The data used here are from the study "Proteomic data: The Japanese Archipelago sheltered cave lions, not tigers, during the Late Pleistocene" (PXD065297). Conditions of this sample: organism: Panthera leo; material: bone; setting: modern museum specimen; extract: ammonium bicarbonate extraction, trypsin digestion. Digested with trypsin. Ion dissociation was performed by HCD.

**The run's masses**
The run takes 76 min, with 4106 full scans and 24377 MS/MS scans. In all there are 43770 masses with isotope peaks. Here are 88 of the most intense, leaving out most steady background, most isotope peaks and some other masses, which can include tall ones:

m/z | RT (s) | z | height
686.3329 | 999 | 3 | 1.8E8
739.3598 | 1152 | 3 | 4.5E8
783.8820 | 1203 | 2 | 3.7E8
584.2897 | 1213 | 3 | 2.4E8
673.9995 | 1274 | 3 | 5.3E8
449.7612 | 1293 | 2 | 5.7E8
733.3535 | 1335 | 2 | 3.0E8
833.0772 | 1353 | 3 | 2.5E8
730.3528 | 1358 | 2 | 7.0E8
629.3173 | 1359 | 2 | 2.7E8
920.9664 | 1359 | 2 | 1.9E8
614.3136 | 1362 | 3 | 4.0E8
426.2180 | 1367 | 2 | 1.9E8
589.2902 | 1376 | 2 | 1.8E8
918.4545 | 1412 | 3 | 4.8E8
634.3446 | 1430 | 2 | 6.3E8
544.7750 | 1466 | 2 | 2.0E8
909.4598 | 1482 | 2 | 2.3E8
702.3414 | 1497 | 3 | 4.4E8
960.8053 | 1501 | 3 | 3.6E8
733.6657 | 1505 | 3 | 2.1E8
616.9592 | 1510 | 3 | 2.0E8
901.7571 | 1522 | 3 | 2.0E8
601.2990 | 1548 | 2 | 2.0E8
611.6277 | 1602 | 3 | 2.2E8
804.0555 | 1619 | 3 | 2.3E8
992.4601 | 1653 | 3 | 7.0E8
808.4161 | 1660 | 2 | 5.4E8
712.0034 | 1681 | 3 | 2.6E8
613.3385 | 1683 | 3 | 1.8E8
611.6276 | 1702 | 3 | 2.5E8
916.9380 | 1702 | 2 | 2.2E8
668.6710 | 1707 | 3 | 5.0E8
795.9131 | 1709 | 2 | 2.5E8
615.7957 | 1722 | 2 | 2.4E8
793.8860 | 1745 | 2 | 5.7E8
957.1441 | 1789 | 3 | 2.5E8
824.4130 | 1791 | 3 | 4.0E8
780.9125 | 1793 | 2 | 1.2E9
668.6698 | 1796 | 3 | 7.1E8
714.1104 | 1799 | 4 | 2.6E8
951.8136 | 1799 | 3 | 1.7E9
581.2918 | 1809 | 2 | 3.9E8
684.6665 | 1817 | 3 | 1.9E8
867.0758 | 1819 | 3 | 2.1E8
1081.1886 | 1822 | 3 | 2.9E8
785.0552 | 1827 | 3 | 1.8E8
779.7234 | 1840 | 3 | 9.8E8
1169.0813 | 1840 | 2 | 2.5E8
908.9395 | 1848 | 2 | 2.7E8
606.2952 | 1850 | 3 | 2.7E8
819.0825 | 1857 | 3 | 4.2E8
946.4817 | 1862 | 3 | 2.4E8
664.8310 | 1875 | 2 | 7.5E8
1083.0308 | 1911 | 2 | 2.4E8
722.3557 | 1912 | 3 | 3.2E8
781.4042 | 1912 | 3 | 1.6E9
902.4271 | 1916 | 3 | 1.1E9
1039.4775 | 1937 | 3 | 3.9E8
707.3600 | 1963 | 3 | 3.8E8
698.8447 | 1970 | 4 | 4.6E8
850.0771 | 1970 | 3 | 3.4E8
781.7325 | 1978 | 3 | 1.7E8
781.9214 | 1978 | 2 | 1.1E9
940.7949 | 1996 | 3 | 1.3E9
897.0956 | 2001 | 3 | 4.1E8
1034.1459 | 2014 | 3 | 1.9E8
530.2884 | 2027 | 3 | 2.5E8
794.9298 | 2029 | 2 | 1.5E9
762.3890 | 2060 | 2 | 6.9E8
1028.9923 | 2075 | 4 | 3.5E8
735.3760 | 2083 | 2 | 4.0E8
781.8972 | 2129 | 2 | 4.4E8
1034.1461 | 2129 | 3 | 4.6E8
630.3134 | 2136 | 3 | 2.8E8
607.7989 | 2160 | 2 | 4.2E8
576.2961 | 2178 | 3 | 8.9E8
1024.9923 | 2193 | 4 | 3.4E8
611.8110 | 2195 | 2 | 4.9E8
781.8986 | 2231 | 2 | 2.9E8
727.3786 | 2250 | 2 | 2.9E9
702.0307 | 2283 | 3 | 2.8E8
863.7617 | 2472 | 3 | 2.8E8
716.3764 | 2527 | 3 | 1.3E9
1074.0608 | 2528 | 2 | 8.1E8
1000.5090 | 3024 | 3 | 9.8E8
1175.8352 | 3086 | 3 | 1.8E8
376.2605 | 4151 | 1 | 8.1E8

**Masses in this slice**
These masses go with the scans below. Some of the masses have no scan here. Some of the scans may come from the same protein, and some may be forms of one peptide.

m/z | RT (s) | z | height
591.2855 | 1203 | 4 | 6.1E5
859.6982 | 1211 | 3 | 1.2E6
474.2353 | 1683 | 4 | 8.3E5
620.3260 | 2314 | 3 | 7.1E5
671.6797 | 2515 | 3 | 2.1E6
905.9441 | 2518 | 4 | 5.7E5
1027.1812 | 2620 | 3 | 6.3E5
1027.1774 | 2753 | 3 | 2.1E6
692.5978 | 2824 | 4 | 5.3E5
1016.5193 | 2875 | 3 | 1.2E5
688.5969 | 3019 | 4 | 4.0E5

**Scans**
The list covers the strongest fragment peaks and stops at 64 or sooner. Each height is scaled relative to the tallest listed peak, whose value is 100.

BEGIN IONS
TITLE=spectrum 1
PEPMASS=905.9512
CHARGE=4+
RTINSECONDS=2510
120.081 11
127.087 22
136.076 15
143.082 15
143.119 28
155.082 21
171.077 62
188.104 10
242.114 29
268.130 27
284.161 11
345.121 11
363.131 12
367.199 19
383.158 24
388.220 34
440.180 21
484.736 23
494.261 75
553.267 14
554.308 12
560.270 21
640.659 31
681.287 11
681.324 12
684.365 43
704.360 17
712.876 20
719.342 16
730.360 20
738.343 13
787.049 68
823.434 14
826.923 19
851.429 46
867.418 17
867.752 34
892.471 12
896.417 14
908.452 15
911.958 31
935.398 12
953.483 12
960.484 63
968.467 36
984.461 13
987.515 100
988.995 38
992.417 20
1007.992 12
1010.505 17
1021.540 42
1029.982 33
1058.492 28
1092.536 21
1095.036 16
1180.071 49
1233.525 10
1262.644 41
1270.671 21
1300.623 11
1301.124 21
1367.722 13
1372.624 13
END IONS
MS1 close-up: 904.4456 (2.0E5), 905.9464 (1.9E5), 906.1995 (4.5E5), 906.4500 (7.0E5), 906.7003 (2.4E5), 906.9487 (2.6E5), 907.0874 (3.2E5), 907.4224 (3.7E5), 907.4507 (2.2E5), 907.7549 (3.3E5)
Putative IDs: no peptide assigned

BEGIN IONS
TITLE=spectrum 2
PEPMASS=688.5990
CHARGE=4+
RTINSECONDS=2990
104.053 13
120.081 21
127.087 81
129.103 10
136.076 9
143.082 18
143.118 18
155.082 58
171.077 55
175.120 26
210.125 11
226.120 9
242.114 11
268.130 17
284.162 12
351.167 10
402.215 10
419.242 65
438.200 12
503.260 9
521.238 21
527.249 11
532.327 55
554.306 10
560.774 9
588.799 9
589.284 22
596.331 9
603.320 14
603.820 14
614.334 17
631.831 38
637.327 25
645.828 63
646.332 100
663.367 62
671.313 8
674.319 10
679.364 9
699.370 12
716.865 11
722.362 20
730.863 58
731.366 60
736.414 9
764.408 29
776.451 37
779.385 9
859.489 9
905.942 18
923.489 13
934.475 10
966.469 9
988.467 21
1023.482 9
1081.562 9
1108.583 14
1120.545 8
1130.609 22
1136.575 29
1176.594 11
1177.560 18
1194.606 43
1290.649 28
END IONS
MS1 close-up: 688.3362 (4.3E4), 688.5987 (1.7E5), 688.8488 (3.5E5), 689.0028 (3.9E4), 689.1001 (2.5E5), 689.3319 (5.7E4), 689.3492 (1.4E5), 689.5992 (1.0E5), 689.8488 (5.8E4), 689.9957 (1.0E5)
Putative IDs:
1. GPP[+15.9949]GRP[+15.9949]GLP[+15.9949]GADGLP[+15.9949]GPP[+15.9949]GTM[+15.9949]LMLPFR (confidence 0.65)
From: Collagen type V alpha 1 chain (COL5A1, A0A8C8YC78, Panthera leo), if the peptide is right
Ions assigned: 104.05: imm. M, 120.08: imm. F, 127.09: a2, 143.08: internal P[+15.9949]G-CO, 155.08: b2, 171.08: internal P[+15.9949]G, 175.12: y1, 210.13: y3^2, 242.11: internal P[+15.9949]GA, 268.13: b3, 284.16: internal P[+15.9949]GL, 402.22: y3-NH3, 419.24: y3, 438.20: internal P[+15.9949]GPP[+15.9949]G, 503.26: b11^2, 527.25: internal P[+15.9949]GADGL, 532.33: y4, 560.77: b12^2, 588.80: y10-H2O^2, 589.28: b13^2, 614.33: y11-CH4SO^2, 637.33: y11-H2O^2, 645.83: b14^2, 646.33: y11^2, 663.37: y5, 699.37: y13-CH4SO^2, 722.36: y13-H2O^2, 730.86: b16^2, 731.37: y13^2, 736.41: a8, 764.41: b8, 776.45: y6, 779.39: b17^2, 859.49: y7-CH4SO, 905.94: b20-H2O^2, 923.49: y7, 934.48: b10, 988.47: b21^2, 1081.56: y9, 1120.55: b12, 1130.61: y10-CH4SO, 1176.59: y10-H2O, 1177.56: b13, 1194.61: y10, 1290.65: b14

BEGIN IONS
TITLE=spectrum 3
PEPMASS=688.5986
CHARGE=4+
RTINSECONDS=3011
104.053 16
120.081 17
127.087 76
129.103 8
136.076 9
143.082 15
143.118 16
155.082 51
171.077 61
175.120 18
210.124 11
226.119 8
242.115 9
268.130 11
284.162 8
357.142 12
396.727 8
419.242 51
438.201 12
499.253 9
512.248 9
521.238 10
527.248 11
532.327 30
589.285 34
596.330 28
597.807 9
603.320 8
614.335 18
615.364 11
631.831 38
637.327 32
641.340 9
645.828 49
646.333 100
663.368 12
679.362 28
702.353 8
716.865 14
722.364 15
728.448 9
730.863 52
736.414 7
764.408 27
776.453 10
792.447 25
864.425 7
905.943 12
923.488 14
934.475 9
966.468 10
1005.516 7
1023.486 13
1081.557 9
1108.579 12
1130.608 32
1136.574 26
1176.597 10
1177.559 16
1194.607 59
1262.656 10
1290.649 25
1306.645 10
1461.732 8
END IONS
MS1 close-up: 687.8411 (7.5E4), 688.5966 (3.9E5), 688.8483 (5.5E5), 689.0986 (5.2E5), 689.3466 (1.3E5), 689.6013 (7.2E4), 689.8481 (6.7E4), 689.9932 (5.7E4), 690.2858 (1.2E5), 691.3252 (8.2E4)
Putative IDs:
1. GPP[+15.9949]GRP[+15.9949]GLP[+15.9949]GADGLP[+15.9949]GPP[+15.9949]GTMLM[+15.9949]LPFR (confidence 0.65)
From: Collagen type V alpha 1 chain (COL5A1, A0A8C8YC78, Panthera leo), if the peptide is right
Ions assigned: 104.05: imm. M, 120.08: imm. F, 127.09: a2, 143.08: internal P[+15.9949]G-CO, 155.08: b2, 171.08: internal P[+15.9949]G, 175.12: y1, 210.12: y3^2, 242.12: internal P[+15.9949]GA, 268.13: b3, 284.16: internal P[+15.9949]GL, 357.14: internal P[+15.9949]GAD, 396.73: y6^2, 419.24: y3, 438.20: internal P[+15.9949]GPP[+15.9949]G, 527.25: internal P[+15.9949]GADGL, 532.33: y4, 589.29: b13^2, 597.81: y10^2, 614.34: y11-CH4SO^2, 615.36: y5-CH4SO, 637.33: y11-H2O^2, 645.83: b14^2, 646.33: y11^2, 679.36: y5, 702.35: b15^2, 722.36: y13-H2O^2, 728.45: y6-CH4SO, 730.86: b16^2, 736.41: a8, 764.41: b8, 792.45: y6, 864.43: b19^2, 905.94: b20-H2O^2, 923.49: y7, 934.48: b10, 1005.52: b11, 1081.56: y9, 1130.61: y10-CH4SO, 1176.60: y10-H2O, 1177.56: b13, 1194.61: y10, 1262.66: a14, 1290.65: b14, 1461.73: y13

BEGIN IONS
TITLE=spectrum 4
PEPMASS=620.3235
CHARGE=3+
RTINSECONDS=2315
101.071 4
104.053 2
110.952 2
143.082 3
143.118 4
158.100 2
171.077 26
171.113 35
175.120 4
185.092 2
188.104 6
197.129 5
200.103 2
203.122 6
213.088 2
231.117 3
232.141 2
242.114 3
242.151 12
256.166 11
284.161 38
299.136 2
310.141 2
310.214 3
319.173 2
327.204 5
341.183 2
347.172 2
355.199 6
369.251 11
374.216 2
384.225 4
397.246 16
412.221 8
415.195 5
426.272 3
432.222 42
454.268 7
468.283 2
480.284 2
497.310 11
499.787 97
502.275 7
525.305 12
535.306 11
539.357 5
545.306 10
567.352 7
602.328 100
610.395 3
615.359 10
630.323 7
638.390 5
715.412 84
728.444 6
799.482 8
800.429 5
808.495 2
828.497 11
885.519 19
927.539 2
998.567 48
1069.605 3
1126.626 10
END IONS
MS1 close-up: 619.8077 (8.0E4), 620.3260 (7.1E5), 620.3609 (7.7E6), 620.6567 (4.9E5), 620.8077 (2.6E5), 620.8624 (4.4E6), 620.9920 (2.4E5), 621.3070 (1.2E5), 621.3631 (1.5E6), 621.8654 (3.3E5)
Putative IDs:
1. MVSAQESQAQAILQQAR (confidence 0.95)
From: Collagen type V alpha 1 chain (COL5A1, A0A8C8YC78, Panthera leo)
Ions assigned: 101.07: imm. Q, 104.05: imm. M, 175.12: y1, 203.12: a2, 231.12: b2, 374.22: y3, 384.23: internal AQAI, 415.20: internal SQAQ, 426.27: internal QAIL, 502.28: y4, 615.36: y5, 728.44: y6, 799.48: y7, 927.54: y8, 1126.63: y10

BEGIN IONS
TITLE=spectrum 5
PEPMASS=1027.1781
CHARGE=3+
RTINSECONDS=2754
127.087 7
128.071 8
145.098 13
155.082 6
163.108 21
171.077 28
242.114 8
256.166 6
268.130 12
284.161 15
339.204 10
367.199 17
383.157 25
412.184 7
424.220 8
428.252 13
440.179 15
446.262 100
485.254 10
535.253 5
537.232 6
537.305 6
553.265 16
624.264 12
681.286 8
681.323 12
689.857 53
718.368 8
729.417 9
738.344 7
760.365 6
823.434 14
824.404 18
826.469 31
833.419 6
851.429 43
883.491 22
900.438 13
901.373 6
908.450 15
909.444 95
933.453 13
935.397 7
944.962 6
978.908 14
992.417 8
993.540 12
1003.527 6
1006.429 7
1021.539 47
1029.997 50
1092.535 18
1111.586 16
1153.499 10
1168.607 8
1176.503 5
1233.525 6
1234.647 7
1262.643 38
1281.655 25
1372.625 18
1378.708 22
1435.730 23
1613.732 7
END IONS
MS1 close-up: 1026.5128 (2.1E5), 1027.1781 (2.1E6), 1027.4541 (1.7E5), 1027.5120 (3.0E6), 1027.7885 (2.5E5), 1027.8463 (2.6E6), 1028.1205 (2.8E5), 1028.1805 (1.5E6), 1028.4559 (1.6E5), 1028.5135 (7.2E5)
Putative IDs:
1. GIP[+15.9949]GPVGEQGLP[+15.9949]GAP[+15.9949]GPDGPP[+15.9949]GPMGP[+15.9949]P[+15.9949]GLP[+15.9949]GLK (confidence 0.40)
From: Collagen type V alpha 1 chain (COL5A1, A0A8C8YC78, Panthera leo), if the peptide is right
Ions assigned: 127.09: internal GP-CO, 155.08: internal GP, 171.08: internal P[+15.9949]G, 242.11: internal P[+15.9949]GA, 256.17: a3, 268.13: internal P[+15.9949]GP, 284.16: b3, 367.20: internal P[+15.9949]GPV, 383.16: internal P[+15.9949]GPD, 412.18: internal P[+15.9949]GAP[+15.9949]G, 424.22: internal P[+15.9949]GPVG, 440.18: internal P[+15.9949]GPDG, 537.23: internal P[+15.9949]GPDGP, 537.31: b6, 553.27: internal P[+15.9949]GPVGE, 689.86: y14^2, 718.37: y15^2, 823.43: a9, 824.40: y17^2, 826.47: y8, 833.42: b9-H2O, 851.43: b9, 883.49: y9, 900.44: y19-H2O^2, 908.45: b10, 909.44: y19^2, 944.96: y20^2, 993.54: a11, 1003.53: b11-H2O, 1021.54: b11, 1030.00: y22^2, 1111.59: y11, 1168.61: y12, 1234.65: a14, 1262.64: b14, 1281.66: y13, 1378.71: y14, 1435.73: y15

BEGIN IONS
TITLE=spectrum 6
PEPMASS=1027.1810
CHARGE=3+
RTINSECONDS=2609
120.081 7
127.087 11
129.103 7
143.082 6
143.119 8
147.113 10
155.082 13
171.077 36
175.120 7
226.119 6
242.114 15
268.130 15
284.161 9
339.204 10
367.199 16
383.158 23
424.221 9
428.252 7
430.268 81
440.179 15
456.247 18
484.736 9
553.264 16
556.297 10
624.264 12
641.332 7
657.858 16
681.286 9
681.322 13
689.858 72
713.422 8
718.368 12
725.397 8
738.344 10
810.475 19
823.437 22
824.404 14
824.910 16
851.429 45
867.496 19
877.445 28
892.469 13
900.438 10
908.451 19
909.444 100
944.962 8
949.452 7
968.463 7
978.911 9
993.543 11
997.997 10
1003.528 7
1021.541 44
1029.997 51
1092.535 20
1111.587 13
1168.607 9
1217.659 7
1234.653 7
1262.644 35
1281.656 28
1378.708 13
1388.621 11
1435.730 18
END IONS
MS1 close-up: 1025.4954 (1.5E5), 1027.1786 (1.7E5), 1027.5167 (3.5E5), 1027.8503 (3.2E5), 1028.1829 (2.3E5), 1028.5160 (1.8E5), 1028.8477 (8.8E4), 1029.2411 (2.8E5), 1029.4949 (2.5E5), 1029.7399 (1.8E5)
Putative IDs:
1. GIP[+15.9949]GPVGEQGLP[+15.9949]GAP[+15.9949]GPDGPP[+15.9949]GPM[+15.9949]GPP[+15.9949]GLP[+15.9949]GLK (confidence 0.45)
2. GIP[+15.9949]GPVGEQGLP[+15.9949]GAP[+15.9949]GPDGPP[+15.9949]GP[+15.9949]MGPP[+15.9949]GLP[+15.9949]GLK (confidence 0.20)
From: Collagen type V alpha 1 chain (COL5A1, A0A8C8YC78, Panthera leo), if the peptide is right
Ions assigned (best match): 127.09: internal GP-CO, 129.10: y1-H2O, 143.08: internal P[+15.9949]G-CO, 143.12: a2, 147.11: y1, 155.08: internal GP, 171.08: internal P[+15.9949]G, 242.11: internal P[+15.9949]GA, 268.13: internal P[+15.9949]GP, 284.16: b3, 367.20: internal P[+15.9949]GPV, 383.16: internal P[+15.9949]GPD, 424.22: internal P[+15.9949]GPVG, 430.27: y4, 440.18: internal P[+15.9949]GPDG, 553.26: internal P[+15.9949]GPVGE, 556.30: y11^2, 641.33: y13^2, 657.86: y14-CH4SO^2, 689.86: y14^2, 713.42: y7, 718.37: y15^2, 810.48: y8, 823.44: a9, 824.40: y17^2, 824.91: y17^2 isotope, 851.43: b9, 867.50: y9, 877.45: y19-CH4SO^2, 900.44: y19-H2O^2, 908.45: b10, 909.44: y19^2, 944.96: y20^2, 993.54: a11, 998.00: y22-CH4SO^2, 1003.53: b11-H2O, 1021.54: b11, 1030.00: y22^2, 1111.59: y11, 1168.61: y12, 1217.66: y13-CH4SO, 1234.65: a14, 1262.64: b14, 1281.66: y13, 1378.71: y14, 1435.73: y15

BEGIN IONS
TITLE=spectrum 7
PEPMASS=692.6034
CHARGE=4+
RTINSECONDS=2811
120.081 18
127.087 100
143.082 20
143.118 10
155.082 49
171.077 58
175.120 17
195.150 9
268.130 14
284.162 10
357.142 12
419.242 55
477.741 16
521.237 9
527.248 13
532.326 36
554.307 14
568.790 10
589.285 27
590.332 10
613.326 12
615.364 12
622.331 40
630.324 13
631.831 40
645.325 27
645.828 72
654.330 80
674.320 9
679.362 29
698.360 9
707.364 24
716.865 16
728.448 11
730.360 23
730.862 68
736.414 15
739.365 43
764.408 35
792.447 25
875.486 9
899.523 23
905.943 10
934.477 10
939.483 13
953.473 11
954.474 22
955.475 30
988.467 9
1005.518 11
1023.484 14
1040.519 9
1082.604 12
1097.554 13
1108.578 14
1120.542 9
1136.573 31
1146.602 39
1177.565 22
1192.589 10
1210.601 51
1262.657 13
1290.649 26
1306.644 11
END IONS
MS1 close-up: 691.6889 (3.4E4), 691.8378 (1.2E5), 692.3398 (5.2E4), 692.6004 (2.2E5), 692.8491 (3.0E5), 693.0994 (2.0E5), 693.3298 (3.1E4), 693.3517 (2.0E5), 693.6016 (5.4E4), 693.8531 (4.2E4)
Putative IDs: no reliable match

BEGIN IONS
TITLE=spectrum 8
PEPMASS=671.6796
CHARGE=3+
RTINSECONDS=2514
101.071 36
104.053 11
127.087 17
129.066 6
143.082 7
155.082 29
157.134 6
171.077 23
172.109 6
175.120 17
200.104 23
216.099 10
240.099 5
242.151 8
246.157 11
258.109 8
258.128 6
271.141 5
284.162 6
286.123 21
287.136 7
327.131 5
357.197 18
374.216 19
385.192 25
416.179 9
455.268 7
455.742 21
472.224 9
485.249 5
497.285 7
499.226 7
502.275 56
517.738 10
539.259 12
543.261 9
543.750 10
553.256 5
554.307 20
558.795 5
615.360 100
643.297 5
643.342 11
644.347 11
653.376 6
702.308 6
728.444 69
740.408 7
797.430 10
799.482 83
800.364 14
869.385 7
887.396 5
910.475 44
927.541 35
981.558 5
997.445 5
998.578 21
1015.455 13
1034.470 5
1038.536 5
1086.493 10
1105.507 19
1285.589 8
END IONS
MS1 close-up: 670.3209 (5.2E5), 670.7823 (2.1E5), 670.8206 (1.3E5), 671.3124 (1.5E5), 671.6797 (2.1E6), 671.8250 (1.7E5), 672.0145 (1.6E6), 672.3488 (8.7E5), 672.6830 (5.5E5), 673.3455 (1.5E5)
Compared with scan 4, this peptide measures about 154.07 Da heavier. The peaks in common include that scan's y1, y3, y4, y5, y6, y7 and y8. Shifted by that mass: scan 4's b2 to 385.19 (b4 here).
Putative IDs:
1. GPMVSAQESQAQAILQQAR (confidence 0.99)
From: Collagen type V alpha 1 chain (COL5A1, A0A8C8YC78, Panthera leo)
Ions assigned: 101.07: imm. Q, 104.05: imm. M, 127.09: a2, 155.08: b2, 172.11: internal AQ-CO, 175.12: y1, 200.10: internal AQ, 216.10: internal SQ, 240.10: internal QE-H2O, 242.15: internal LQ, 246.16: y2, 258.11: internal QE, 258.13: a3, 271.14: internal AQA, 286.12: b3, 287.14: internal SAQ, 357.20: a4, 374.22: y3, 385.19: b4, 416.18: internal SAQE, 472.22: b5, 485.25: y4-NH3, 502.28: y4, 543.26: b6, 615.36: y5, 728.44: y6, 799.48: y7, 800.36: b8, 869.39: b9-H2O, 887.40: b9, 927.54: y8, 981.56: y9-NH3, 997.45: b10-H2O, 998.58: y9, 1015.46: b10, 1086.49: b11, 1285.59: b13

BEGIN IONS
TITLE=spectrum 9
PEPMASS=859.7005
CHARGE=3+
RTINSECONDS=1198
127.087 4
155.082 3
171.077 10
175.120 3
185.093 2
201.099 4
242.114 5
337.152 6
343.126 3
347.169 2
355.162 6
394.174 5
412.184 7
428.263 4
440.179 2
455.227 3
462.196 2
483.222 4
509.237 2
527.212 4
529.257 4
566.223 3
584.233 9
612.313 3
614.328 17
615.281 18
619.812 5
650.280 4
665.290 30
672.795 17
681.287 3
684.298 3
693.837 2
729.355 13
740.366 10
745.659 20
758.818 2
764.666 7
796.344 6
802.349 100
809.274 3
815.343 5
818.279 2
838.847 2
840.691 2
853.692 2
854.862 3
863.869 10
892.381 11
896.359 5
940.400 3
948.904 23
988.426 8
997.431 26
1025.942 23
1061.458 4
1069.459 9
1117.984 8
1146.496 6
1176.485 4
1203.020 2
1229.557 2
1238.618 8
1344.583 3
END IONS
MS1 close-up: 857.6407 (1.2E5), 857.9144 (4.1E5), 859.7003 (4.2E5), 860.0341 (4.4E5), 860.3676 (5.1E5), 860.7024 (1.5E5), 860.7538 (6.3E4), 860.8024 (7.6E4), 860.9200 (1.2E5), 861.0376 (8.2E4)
Putative IDs:
1. GDP[+15.9949]GPSGPP[+15.9949]GPP[+15.9949]GDDGDRGDDGEVGPR (confidence 0.90)
From: Collagen type V alpha 1 chain (COL5A1, A0A8C8YC78, Panthera leo)
Ions assigned: 127.09: internal GP-CO, 155.08: internal GP, 171.08: internal P[+15.9949]G, 175.12: y1, 185.09: internal PS, 242.11: internal GPS, 343.13: b4, 355.16: internal P[+15.9949]GPS, 412.18: a5, 428.26: y4, 440.18: b5, 509.24: internal P[+15.9949]GPSGP, 527.21: b6, 529.26: y10^2, 566.22: b7-H2O, 584.23: b7, 614.33: y6, 615.28: y12^2, 672.80: y13^2, 681.29: b8, 729.36: y7, 758.82: y15^2, 764.67: y24^3, 802.35: y25^3, 815.34: y16^2, 838.85: b18^2, 840.69: y26^3, 853.69: precursor-H2O^3, 854.86: y17-H2O^2, 863.87: y17^2, 892.38: y18^2, 940.40: y19-NH3^2, 948.90: y19^2, 988.43: y20-H2O^2, 997.43: y20^2, 1025.94: y21^2, 1061.46: b12, 1069.46: y22^2, 1117.98: y23^2, 1146.50: y24^2, 1203.02: y25^2, 1229.56: y12, 1344.58: y13

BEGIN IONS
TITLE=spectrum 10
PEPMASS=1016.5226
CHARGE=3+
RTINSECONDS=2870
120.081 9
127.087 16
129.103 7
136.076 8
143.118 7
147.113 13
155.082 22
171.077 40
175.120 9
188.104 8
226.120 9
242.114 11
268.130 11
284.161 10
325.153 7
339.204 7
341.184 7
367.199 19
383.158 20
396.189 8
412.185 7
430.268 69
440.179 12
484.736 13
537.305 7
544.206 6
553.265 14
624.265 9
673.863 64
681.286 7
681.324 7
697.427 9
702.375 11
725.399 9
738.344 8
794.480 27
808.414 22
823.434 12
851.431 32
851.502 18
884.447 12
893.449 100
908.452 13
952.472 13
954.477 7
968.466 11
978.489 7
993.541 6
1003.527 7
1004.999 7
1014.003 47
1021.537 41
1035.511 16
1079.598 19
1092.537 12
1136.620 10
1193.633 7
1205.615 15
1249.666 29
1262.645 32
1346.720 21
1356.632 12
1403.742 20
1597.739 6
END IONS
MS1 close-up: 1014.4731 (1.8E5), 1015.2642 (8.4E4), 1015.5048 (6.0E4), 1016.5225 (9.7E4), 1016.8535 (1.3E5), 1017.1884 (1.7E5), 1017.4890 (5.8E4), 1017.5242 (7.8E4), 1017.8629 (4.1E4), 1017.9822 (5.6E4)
Putative IDs:
1. GIP[+15.9949]GPVGEQGLP[+15.9949]GAP[+15.9949]GPDGPP[+15.9949]GPMGPPGLP[+15.9949]GLK (confidence 0.35)
From: Collagen type V alpha 1 chain (COL5A1, A0A8C8YC78, Panthera leo), if the peptide is right
Ions assigned: 127.09: internal GP-CO, 129.10: y1-H2O, 143.12: a2, 147.11: y1, 155.08: internal GP, 171.08: internal P[+15.9949]G, 242.11: internal P[+15.9949]GA, 268.13: internal P[+15.9949]GP, 284.16: b3, 325.15: internal GPP[+15.9949]G, 341.18: b4, 367.20: internal P[+15.9949]GPV, 383.16: internal P[+15.9949]GPD, 412.19: internal P[+15.9949]GAP[+15.9949]G, 430.27: y4, 440.18: internal P[+15.9949]GPDG, 537.31: b6, 553.27: internal P[+15.9949]GPVGE, 673.86: y14^2, 697.43: y7, 702.38: y15^2, 794.48: y8, 808.41: y17^2, 823.43: a9, 851.43: b9, 851.50: y9, 884.45: y19-H2O^2, 893.45: y19^2, 908.45: b10, 993.54: a11, 1003.53: b11-H2O, 1005.00: y22-H2O^2, 1014.00: y22^2, 1021.54: b11, 1079.60: y11, 1136.62: y12, 1249.67: y13, 1262.65: b14, 1346.72: y14, 1403.74: y15

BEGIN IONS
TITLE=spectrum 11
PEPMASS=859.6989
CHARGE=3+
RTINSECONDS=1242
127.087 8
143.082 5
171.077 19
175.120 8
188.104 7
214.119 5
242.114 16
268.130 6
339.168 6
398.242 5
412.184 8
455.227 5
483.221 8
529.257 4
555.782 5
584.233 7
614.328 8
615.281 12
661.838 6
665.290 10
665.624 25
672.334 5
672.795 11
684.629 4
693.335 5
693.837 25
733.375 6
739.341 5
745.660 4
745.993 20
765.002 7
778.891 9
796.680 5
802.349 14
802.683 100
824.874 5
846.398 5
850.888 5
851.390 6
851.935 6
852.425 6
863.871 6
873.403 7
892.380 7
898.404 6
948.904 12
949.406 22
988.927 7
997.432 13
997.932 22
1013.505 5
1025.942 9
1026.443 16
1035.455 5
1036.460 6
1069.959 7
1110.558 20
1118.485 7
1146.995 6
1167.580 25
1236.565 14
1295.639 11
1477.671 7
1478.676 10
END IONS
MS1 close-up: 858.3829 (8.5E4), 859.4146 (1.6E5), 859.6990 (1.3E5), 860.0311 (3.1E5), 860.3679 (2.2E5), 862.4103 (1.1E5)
Putative IDs:
1. GDP[+15.9949]GPSGPP[+15.9949]GPP[+15.9949]GDDGDRGDDGEVGPR (confidence 0.30)
From: Collagen type V alpha 1 chain (COL5A1, A0A8C8YC78, Panthera leo), if the peptide is right
Ions assigned: 175.12: y1, 529.26: y10^2, 584.23: b7, 614.33: y6, 615.28: y12^2, 672.80: y13^2, 802.35: y25^3, 863.87: y17^2, 892.38: y18^2, 948.90: y19^2, 949.41: y19^2 isotope, 988.93: y20-NH3^2, 997.43: y20^2, 997.93: y20^2 isotope, 1025.94: y21^2, 1026.44: y21^2 isotope, 1118.49: b13

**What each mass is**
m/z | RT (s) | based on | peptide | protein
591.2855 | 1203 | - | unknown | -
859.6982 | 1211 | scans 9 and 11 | GDP[+15.9949]GPSGPP[+15.9949]GPP[+15.9949]GDDGDRGDDGEVGPR | COL5A1
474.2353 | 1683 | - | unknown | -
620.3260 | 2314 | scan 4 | MVSAQESQAQAILQQAR | COL5A1
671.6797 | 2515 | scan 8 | GPMVSAQESQAQAILQQAR | COL5A1
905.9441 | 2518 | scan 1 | unknown | -
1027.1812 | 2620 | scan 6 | GIP[+15.9949]GPVGEQGLP[+15.9949]GAP[+15.9949]GPDGPP[+15.9949]GPM[+15.9949]GPP[+15.9949]GLP[+15.9949]GLK (only a guess) | COL5A1, if the peptide is right
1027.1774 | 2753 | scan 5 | GIP[+15.9949]GPVGEQGLP[+15.9949]GAP[+15.9949]GPDGPP[+15.9949]GPMGP[+15.9949]P[+15.9949]GLP[+15.9949]GLK (only a guess) | COL5A1, if the peptide is right
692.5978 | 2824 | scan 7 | unknown | -
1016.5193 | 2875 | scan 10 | GIP[+15.9949]GPVGEQGLP[+15.9949]GAP[+15.9949]GPDGPP[+15.9949]GPMGPPGLP[+15.9949]GLK (only a guess) | COL5A1, if the peptide is right
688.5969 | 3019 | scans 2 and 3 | GPP[+15.9949]GRP[+15.9949]GLP[+15.9949]GADGLP[+15.9949]GPP[+15.9949]GTMLM[+15.9949]LPFR (uncertain) | COL5A1, if the peptide is right

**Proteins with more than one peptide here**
- Scans 4, 8 and 9: 3 peptides of Collagen type V alpha 1 chain (COL5A1, A0A8C8YC78, Panthera leo). These scans cover residues 534-552 and 644-670 of its 1836 residues. Scans 2, 3, 5, 6, 10 and 11 may belong here too.